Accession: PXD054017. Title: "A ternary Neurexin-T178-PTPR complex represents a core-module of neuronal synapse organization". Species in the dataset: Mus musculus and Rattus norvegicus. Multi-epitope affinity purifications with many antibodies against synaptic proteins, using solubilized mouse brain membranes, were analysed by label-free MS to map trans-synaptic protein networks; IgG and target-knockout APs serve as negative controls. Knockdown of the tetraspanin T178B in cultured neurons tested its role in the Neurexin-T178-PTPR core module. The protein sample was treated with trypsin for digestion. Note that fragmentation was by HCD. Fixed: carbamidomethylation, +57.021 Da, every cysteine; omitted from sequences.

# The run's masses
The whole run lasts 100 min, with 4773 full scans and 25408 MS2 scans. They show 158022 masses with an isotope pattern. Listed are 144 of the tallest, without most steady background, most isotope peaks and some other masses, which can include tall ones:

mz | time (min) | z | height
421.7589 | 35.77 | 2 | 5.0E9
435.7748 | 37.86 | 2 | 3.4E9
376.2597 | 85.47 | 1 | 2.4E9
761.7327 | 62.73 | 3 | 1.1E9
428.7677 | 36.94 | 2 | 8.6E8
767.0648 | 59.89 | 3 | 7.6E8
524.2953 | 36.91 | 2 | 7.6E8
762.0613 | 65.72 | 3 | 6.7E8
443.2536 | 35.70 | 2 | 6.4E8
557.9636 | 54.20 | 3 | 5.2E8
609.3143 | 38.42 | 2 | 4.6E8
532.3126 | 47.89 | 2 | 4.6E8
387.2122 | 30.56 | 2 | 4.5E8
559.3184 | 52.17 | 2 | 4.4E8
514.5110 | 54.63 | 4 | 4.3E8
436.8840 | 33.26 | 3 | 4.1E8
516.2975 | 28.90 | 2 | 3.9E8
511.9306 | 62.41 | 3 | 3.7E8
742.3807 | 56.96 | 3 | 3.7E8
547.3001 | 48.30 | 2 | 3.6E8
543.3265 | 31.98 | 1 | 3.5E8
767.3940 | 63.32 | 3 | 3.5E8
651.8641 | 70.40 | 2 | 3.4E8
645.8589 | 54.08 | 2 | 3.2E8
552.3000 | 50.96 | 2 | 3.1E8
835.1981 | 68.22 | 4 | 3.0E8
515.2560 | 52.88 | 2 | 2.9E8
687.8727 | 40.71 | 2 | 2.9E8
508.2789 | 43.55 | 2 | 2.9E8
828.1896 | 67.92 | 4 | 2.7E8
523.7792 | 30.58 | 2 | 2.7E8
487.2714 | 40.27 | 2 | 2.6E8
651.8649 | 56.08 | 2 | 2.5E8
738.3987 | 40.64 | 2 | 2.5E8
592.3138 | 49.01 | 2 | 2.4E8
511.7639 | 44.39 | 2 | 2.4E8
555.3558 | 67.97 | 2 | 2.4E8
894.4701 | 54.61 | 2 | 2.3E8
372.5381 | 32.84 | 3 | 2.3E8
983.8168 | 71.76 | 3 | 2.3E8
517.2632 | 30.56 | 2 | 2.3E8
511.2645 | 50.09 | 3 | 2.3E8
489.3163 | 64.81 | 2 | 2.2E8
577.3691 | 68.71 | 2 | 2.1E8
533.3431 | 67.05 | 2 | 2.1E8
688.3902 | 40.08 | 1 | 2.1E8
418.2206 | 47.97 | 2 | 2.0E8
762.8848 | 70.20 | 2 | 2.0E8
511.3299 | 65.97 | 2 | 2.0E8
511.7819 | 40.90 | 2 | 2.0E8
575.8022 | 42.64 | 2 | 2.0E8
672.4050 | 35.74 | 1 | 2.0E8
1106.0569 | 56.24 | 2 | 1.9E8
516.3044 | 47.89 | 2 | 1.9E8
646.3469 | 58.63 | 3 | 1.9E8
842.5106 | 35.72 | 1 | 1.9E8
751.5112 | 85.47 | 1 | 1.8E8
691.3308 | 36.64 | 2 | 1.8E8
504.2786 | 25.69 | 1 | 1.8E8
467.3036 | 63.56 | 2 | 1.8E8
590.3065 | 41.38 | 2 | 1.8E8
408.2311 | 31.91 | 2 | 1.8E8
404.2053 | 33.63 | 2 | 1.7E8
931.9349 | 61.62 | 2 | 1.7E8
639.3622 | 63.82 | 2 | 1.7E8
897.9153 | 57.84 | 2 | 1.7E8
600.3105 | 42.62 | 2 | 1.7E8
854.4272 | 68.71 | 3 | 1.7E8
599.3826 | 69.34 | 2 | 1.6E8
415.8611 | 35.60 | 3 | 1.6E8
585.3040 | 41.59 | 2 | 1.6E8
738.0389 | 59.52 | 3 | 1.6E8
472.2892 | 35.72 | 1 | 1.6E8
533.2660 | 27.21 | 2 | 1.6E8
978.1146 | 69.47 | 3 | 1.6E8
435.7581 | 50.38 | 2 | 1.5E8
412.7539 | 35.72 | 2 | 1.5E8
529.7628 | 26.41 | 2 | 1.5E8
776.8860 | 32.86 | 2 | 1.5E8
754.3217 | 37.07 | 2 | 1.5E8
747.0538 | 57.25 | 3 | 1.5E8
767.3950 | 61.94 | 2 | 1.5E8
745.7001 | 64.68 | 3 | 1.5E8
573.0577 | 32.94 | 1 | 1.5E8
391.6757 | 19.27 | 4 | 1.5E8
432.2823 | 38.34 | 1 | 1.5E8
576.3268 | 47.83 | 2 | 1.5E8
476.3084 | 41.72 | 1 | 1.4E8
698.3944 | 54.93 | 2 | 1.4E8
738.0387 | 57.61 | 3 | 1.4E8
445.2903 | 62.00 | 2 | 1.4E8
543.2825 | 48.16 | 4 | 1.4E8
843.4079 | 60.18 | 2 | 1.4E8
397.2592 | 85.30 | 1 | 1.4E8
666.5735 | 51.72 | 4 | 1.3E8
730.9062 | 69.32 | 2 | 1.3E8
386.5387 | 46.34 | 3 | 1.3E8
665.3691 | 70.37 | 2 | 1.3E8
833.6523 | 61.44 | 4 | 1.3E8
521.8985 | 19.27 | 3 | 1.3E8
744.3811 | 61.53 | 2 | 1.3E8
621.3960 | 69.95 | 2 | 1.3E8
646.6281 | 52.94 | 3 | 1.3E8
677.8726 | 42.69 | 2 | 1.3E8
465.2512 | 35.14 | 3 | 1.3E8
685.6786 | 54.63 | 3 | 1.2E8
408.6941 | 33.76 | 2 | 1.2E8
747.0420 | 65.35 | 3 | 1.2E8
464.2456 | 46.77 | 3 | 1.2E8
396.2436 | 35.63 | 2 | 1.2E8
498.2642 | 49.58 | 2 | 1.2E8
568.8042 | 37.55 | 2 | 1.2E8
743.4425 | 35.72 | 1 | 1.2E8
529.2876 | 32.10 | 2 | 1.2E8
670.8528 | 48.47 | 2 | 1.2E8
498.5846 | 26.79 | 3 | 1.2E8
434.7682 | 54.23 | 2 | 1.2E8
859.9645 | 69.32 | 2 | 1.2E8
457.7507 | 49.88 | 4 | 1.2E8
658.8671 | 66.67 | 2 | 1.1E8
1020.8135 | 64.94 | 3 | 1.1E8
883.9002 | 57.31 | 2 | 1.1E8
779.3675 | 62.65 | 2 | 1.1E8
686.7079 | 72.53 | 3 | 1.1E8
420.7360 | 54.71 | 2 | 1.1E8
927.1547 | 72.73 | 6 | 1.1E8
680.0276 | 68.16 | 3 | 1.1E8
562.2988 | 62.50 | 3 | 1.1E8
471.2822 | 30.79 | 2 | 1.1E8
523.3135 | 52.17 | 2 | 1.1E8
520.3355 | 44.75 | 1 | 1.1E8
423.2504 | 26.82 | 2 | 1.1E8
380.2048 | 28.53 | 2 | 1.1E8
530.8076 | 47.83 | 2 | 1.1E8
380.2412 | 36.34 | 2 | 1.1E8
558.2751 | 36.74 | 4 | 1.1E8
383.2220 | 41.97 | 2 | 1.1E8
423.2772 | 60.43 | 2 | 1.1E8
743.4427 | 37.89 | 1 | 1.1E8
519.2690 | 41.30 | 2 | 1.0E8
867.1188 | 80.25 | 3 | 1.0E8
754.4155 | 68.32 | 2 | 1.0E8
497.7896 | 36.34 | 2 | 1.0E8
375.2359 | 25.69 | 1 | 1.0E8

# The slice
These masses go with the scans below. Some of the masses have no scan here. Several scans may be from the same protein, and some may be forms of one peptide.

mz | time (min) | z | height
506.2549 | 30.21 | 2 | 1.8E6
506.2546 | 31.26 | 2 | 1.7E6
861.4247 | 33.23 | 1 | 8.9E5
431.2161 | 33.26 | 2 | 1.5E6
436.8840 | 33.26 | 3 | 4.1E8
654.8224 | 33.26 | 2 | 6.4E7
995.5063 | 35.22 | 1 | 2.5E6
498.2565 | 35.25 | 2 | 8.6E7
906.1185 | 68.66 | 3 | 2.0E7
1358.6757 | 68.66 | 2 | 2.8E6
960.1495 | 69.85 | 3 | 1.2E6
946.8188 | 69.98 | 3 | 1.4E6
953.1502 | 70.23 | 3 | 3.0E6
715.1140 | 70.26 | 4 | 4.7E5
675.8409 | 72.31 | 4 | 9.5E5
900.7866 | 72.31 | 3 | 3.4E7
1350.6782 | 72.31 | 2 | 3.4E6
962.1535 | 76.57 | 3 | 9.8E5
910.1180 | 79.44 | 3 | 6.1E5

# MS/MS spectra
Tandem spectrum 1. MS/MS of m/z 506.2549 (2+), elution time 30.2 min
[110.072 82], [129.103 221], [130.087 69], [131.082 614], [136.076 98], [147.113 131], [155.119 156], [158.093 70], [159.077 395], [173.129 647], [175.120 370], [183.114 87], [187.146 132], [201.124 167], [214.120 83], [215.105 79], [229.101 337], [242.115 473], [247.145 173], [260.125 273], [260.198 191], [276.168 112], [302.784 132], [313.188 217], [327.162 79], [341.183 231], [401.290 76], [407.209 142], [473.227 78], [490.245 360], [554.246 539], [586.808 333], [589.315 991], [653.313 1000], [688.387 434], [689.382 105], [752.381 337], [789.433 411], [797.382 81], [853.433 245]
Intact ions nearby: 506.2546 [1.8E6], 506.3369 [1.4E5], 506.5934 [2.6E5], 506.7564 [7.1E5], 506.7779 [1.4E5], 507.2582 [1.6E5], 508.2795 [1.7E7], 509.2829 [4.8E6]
Candidates, best first:
1. SATVVM(ox)MTR [good]
Peak annotations:
  131.082 a2
  158.093 y1-NH3
  159.077 b2
  173.129 int TV-CO
  175.120 y1
  183.114 int TV-H2O
  201.124 int TV
  242.115 b3-H2O
  260.125 b3
  276.168 y2
  327.162 y5++
  341.183 b4-H2O
  407.209 y3
  490.245 y4-CH4SO
  554.246 y4
  589.315 y5-CH4SO
  653.313 y5
  688.387 y6-CH4SO
  752.381 y6
  789.433 y7-CH4SO
  853.433 y7

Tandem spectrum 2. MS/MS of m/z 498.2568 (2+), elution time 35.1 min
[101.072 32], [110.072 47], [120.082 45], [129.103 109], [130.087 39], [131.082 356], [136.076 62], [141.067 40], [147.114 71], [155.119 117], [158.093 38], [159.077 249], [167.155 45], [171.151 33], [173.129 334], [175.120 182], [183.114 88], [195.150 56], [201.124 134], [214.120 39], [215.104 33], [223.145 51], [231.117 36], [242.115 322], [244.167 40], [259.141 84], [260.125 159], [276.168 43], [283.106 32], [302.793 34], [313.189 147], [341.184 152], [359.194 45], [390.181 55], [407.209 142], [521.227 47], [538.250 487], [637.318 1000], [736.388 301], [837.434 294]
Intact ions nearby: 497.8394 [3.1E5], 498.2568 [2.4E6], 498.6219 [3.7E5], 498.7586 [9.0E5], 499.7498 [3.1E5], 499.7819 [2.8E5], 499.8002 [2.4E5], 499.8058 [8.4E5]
Relative to scan 1, the neutral mass is about 16.00 Da lighter. The peaks in common include scan 1's b2, b3, y1, y2 and y3. Shifted by that mass: that scan's y4 to 538.250, y5 to 637.318, y6 to 736.388, y7 to 837.434.
Candidates, best first:
1. SATVVMMTR [firm]
Peak annotations:
  131.082 a2
  141.067 b2-H2O
  158.093 y1-NH3
  159.077 b2
  173.129 int TV-CO
  175.120 y1
  183.114 int TV-H2O
  201.124 int TV
  231.117 int VM
  242.115 b3-H2O
  259.141 y2-NH3
  260.125 b3
  276.168 y2
  341.184 b4-H2O
  359.194 b4
  390.181 y3-NH3
  407.209 y3
  521.227 y4-NH3
  538.250 y4
  637.318 y5
  736.388 y6
  837.434 y7

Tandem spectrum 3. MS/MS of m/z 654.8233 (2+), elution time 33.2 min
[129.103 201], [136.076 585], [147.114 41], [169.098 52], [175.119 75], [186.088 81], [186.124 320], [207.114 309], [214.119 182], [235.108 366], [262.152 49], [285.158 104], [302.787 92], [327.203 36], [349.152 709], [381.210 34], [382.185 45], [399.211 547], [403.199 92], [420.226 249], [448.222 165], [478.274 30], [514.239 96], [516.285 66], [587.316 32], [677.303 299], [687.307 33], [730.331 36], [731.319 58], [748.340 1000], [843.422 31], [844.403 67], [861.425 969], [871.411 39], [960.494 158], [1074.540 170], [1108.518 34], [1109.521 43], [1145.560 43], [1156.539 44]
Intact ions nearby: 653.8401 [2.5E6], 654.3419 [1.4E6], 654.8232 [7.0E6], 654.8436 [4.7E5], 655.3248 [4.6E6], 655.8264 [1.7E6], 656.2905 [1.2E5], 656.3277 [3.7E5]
Candidates, best first:
1. YANVIAYDHSR [firm]
Peak annotations:
  136.076 Imm-Y
  175.119 y1
  186.088 int AN
  186.124 int NV-CO
  207.114 a2
  214.119 int NV
  235.108 b2
  262.152 y2
  285.158 int ANV
  327.203 int NVI
  349.152 b3
  382.185 y3-NH3
  399.211 y3
  420.226 a4
  448.222 b4
  514.239 y4
  677.303 y5
  730.331 y6-H2O
  731.319 y6-NH3
  748.340 y6
  843.422 y7-H2O
  844.403 y7-NH3
  861.425 y7
  960.494 y8
  1074.540 y9

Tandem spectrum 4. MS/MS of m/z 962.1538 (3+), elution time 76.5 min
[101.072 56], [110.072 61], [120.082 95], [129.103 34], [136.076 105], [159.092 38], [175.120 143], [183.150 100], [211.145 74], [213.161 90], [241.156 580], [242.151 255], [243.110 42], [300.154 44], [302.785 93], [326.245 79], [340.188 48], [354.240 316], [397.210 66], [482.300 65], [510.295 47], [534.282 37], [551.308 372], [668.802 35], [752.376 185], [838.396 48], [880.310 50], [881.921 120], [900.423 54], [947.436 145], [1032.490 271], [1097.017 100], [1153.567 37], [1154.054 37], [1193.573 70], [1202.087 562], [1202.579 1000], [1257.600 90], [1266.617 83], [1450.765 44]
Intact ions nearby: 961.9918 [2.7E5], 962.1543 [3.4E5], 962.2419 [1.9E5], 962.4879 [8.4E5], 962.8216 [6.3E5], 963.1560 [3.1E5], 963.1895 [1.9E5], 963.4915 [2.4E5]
Candidates, best first:
1. (fo)-VILQPLEGIMGSDYINANYVDGYRR [speculative]
Peak annotations:
  101.072 Imm-Q
  136.076 Imm-Y
  175.120 y1
  183.150 int PL-CO
  211.145 int PL
  213.161 a2
  241.156 b2
  242.151 int LQ
  326.245 a3
  340.188 int PLE
  354.240 b3
  397.210 int PLEG
  482.300 b4
  510.295 int PLEGI
  534.282 y4-NH3
  551.308 y4
  752.376 y12++
  881.921 y15++
  947.436 y16++
  1032.490 y18++
  1097.017 y19++
  1193.573 y21-NH3++
  1202.087 y21++
  1202.579 y21++ 13C
  1257.600 y22-NH3++

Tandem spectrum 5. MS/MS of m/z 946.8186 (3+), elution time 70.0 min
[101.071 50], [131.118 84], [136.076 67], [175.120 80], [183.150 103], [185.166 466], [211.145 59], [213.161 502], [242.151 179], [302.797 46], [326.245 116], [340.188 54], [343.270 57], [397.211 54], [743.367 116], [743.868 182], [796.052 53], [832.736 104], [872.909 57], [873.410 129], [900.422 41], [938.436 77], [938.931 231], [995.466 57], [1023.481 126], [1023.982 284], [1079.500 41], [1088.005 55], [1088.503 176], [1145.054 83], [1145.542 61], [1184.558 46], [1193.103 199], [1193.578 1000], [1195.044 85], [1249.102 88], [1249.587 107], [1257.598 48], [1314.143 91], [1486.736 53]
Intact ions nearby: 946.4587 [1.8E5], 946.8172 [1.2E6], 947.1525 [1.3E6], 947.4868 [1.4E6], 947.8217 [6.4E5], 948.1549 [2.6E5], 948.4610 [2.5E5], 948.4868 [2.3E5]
Candidates, best first:
1. VILQPLEGIMGSDYINANYVD(-h2o)GYRR [speculative]
Peak annotations:
  101.071 Imm-Q
  136.076 Imm-Y
  175.120 y1
  185.166 a2
  213.161 b2
  326.245 b3
  340.188 int PLE
  397.211 int PLEG
  743.367 y12++
  743.868 y12++ 13C
  872.909 y15++
  938.436 y16++
  1023.481 y18++
  1023.982 y18++ 13C
  1079.500 y19-NH3++
  1088.005 y19++
  1184.558 y21-NH3++

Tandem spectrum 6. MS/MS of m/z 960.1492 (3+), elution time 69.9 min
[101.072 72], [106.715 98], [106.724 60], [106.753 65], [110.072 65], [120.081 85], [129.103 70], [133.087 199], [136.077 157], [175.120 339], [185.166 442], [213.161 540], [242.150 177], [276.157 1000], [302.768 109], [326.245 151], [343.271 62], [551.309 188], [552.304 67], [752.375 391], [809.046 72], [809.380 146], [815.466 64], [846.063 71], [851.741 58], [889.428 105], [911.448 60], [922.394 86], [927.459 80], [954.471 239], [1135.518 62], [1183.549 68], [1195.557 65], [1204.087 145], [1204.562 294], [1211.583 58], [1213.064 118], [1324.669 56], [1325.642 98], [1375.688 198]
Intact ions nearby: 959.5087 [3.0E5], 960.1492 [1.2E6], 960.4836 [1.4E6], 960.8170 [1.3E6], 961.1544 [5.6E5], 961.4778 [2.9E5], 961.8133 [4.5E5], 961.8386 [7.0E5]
Candidates, best first:
1. VILQPLEGIMGSDYINANYVDGYRR plus a sodium ion in place of a proton (+21.982 Da), site not determined [tentative]
Peak annotations:
  101.072 Imm-Q
  136.077 Imm-Y
  175.120 y1
  185.166 a2
  213.161 b2
  242.150 int LQ
  276.157 y4++
  326.245 b3
  551.309 y4
  752.375 y12++
  815.466 b7
  851.741 y22+++
  889.428 y23+++
  911.448 y7-NH3
  954.471 precursor-NH3+++
  1204.562 y21-NH3++
  1213.064 y21++
  1375.688 b13

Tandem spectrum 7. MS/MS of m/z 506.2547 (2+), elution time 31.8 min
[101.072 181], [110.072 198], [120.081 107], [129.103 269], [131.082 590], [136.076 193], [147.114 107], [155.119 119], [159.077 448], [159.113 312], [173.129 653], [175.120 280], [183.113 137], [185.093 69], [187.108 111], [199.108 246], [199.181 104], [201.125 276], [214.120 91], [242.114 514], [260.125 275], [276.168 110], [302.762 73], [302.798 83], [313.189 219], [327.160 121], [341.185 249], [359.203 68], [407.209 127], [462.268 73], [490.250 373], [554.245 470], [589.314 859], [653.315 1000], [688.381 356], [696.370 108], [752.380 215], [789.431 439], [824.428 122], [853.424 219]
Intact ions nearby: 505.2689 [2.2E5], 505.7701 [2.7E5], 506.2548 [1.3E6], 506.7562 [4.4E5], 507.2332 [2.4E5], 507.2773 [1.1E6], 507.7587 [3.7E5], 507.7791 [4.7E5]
Same precursor as scan 1, but 2 min later. The peaks in common include scan 1's y1, y2, y3, y4, y5, y5++, y6 and y7.
Candidates, best first:
1. SATVVM(ox)MTR [good]
Peak annotations:
  131.082 a2
  159.077 b2
  173.129 int TV-CO
  175.120 y1
  183.113 int TV-H2O
  201.125 int TV
  242.114 b3-H2O
  260.125 b3
  276.168 y2
  327.160 y5++
  341.185 b4-H2O
  407.209 y3
  490.250 y4-CH4SO
  554.245 y4
  589.314 y5-CH4SO
  653.315 y5
  688.381 y6-CH4SO
  752.380 y6
  789.431 y7-CH4SO
  853.424 y7

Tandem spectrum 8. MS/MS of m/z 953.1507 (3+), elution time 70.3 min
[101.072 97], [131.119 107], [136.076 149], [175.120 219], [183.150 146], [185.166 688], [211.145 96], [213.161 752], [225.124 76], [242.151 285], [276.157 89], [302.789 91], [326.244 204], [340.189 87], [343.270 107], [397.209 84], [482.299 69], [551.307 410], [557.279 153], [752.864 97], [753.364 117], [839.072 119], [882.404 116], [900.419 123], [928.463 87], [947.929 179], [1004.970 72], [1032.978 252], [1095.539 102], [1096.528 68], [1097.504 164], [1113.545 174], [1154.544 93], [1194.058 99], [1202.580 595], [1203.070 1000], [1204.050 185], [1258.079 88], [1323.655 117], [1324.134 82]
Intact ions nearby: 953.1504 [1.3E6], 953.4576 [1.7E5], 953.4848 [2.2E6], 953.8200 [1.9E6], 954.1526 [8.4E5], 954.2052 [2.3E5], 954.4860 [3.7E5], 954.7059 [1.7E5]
Candidates, best first:
1. VILQPLEGIMGSDYIN(deam)ANYVDGYRR [firm]
Peak annotations:
  101.072 Imm-Q
  136.076 Imm-Y
  175.120 y1
  183.150 int PL-CO
  185.166 a2
  211.145 int PL
  213.161 b2
  242.151 int LQ
  276.157 y4++
  326.244 b3
  340.189 int PLE
  397.209 int PLEG
  551.307 y4
  557.279 y9++
  752.864 y12++
  753.364 y12++ 13C
  882.404 y15++
  928.463 y7
  947.929 y16++
  1032.978 y18++
  1095.539 y9-H2O
  1096.528 y9-NH3
  1097.504 y19++
  1113.545 y9
  1194.058 y21-NH3++
  1202.580 y21++
  1258.079 y22-NH3++
  1323.655 y11-H2O

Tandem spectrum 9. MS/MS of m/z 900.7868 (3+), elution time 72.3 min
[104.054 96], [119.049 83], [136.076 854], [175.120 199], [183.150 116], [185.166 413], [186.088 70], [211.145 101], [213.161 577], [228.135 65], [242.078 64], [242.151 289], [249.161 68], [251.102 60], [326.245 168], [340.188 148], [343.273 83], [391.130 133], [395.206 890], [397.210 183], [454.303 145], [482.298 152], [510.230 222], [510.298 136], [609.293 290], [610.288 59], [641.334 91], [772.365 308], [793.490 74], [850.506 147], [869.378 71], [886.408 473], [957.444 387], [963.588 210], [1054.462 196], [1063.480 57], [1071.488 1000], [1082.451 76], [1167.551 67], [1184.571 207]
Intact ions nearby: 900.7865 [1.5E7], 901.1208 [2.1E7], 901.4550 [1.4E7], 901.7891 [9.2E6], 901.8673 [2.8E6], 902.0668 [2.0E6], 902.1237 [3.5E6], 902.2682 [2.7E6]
Relative to scan 8, this peptide measures about 157.09 Da lighter. Shared peaks include that scan's b2, b3 and y1. Moved by the same mass, divided by the ion's charge: that scan's y16++ to 869.378 (y15++ here).
Candidates, best first:
1. VILQPLEGIMGSDYINANYVDGYR [firm]
Peak annotations:
  104.054 Imm-M
  136.076 Imm-Y
  175.120 y1
  183.150 int PL-CO
  185.166 a2
  186.088 int NA
  211.145 int PL
  213.161 b2
  228.135 int IN
  242.151 int LQ
  326.245 b3
  340.188 int PLE
  391.130 int MGSD
  395.206 y3
  397.210 int PLEG
  454.303 b4
  510.230 y4
  641.334 int PLEGIM
  772.365 y6
  793.490 b7
  850.506 b8
  869.378 y15++
  886.408 y7
  957.444 y8
  963.588 b9
  1054.462 y9-NH3
  1071.488 y9
  1167.551 y10-NH3
  1184.571 y10

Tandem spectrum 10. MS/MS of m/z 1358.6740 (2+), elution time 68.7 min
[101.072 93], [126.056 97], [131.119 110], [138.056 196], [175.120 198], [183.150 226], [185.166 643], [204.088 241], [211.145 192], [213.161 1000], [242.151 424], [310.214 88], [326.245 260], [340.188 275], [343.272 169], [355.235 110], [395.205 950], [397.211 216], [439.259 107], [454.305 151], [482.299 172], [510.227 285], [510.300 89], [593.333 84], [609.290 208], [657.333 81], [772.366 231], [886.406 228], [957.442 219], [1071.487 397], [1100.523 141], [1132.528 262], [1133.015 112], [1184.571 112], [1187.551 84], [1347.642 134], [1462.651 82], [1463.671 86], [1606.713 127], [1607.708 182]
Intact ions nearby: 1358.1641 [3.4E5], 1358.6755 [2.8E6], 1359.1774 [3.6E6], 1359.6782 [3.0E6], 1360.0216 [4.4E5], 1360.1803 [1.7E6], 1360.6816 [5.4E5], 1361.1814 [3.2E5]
Relative to scan 9, the neutral mass is about 15.99 Da heavier. Shared peaks include that scan's y1, y3, y4, y6, y7, y8, y9 and y10.
Candidates, best first:
1. VILQPLEGIM(ox)GSDYINANYVDGYR [firm]
Peak annotations:
  101.072 Imm-Q
  175.120 y1
  183.150 int PL-CO
  185.166 a2
  211.145 int PL
  213.161 b2
  242.151 int LQ
  326.245 b3
  340.188 int PLE
  355.235 int ILQ
  395.205 y3
  397.211 int PLEG
  454.305 b4
  510.227 y4
  609.290 y5
  657.333 int PLEGIM(ox)
  772.366 y6
  886.406 y7
  957.442 y8
  1071.487 y9
  1184.571 y10
  1187.551 y21-NH3++
  1347.642 y11
  1462.651 y12
  1606.713 y14
  1607.708 y14 13C

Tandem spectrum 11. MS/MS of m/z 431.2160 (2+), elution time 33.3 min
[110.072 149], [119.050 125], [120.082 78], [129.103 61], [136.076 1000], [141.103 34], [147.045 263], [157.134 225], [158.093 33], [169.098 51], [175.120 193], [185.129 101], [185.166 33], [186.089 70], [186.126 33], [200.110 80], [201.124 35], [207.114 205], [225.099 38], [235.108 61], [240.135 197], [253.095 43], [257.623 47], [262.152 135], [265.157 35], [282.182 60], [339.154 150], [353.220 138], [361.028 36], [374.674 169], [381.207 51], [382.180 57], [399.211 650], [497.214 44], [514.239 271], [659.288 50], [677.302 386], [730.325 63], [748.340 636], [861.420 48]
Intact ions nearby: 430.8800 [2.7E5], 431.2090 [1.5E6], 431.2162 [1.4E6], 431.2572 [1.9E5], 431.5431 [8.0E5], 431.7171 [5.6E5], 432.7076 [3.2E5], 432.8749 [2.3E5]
Against scan 3, this peptide measures about 447.21 Da lighter. The two peak together, so the shorter may have broken off the longer in the ion source. The peaks in common include scan 3's y1, y2, y3, y4, y5 and y6.
Candidates, best first:
1. IAYDHSR [firm]
Peak annotations:
  110.072 Imm-H
  136.076 Imm-Y
  157.134 a2
  158.093 y1-NH3
  175.120 y1
  185.129 b2
  207.114 int AY-CO
  225.099 int HS
  235.108 int AY
  253.095 int DH
  257.623 y4++
  262.152 y2
  339.154 y5++
  374.674 y6++
  399.211 y3
  497.214 y4-NH3
  514.239 y4
  659.288 y5-H2O
  677.302 y5
  730.325 y6-H2O
  748.340 y6
  861.420 precursor

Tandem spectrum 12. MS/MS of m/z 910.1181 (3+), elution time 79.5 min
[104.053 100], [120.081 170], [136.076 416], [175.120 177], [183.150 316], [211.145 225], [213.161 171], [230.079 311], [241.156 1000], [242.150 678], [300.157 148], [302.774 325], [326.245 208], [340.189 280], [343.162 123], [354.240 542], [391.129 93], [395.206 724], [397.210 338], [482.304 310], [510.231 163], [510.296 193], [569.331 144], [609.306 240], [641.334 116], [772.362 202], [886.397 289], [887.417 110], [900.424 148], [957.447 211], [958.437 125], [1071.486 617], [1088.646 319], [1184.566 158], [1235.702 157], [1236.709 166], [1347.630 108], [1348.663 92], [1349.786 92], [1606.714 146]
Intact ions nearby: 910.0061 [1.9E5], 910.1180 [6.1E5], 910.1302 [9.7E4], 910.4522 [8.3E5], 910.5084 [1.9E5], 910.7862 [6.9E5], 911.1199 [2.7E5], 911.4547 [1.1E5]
Relative to scan 9, the neutral mass is about 27.99 Da heavier. Shared peaks include that scan's y1, y3, y4, y6, y7, y8, y9 and y10. Moved by the same mass: that scan's b2 to 241.156, b3 to 354.240, b4 to 482.304.
Candidates, best first:
1. (fo)-VILQPLEGIMGSDYINANYVDGYR [good]
Peak annotations:
  104.053 Imm-M
  136.076 Imm-Y
  175.120 y1
  183.150 int PL-CO
  211.145 int PL
  213.161 a2
  241.156 b2
  242.150 int LQ
  300.157 int LEG
  326.245 a3
  340.189 int PLE
  354.240 b3
  391.129 int MGSD
  395.206 y3
  397.210 int PLEG
  482.304 b4
  510.231 y4
  510.296 int PLEGI
  609.306 y5
  641.334 int PLEGIM
  772.362 y6
  886.397 y7
  957.447 y8
  1071.486 y9
  1184.566 y10
  1347.630 y11
  1606.714 y14

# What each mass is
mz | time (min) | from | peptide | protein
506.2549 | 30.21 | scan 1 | SATVVM(ox)MTR | Ptprs
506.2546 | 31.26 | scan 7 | SATVVM(ox)MTR | Ptprs
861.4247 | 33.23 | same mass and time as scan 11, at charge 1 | IAYDHSR | Ptprs (or a close relative)
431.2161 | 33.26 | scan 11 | IAYDHSR | Ptprs (or a close relative)
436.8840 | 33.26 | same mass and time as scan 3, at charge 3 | YANVIAYDHSR | Ptprs (or a close relative)
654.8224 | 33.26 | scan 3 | YANVIAYDHSR | Ptprs (or a close relative)
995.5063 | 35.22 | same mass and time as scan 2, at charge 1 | SATVVMMTR | Ptprs
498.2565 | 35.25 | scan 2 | SATVVMMTR | Ptprs
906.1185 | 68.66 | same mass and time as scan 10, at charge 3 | VILQPLEGIM(ox)GSDYINANYVDGYR | Ptprs
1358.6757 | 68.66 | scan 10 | VILQPLEGIM(ox)GSDYINANYVDGYR | Ptprs
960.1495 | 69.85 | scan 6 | VILQPLEGIMGSDYINANYVDGYRR with a sodium ion in place of a proton (+21.982 Da); the site is not settled (only a guess) | Ptprs, if the peptide is right
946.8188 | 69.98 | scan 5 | VILQPLEGIMGSDYINANYVD(-h2o)GYRR (only a guess) | Ptprs, if the peptide is right
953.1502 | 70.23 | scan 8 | VILQPLEGIMGSDYIN(deam)ANYVDGYRR | Ptprs
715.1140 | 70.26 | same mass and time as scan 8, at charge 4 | VILQPLEGIMGSDYIN(deam)ANYVDGYRR | Ptprs
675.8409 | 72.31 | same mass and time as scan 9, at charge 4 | VILQPLEGIMGSDYINANYVDGYR | Ptprs
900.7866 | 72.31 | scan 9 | VILQPLEGIMGSDYINANYVDGYR | Ptprs
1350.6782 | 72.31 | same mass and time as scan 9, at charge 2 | VILQPLEGIMGSDYINANYVDGYR | Ptprs
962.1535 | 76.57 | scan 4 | (fo)-VILQPLEGIMGSDYINANYVDGYRR (only a guess) | Ptprs, if the peptide is right
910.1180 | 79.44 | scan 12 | (fo)-VILQPLEGIMGSDYINANYVDGYR | Ptprs

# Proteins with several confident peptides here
- Scans 1, 2, 3, 7, 8, 9, 10, 11 and 12: 5 peptides of Receptor-type tyrosine-protein phosphatase S (Ptprs, Q64605, Rattus norvegicus). These scans cover residues 1381-1416 and 1443-1451 of its 1907 residues. 2 of the peptides could also come from a close relative. Scans 4, 5 and 6 may belong here too.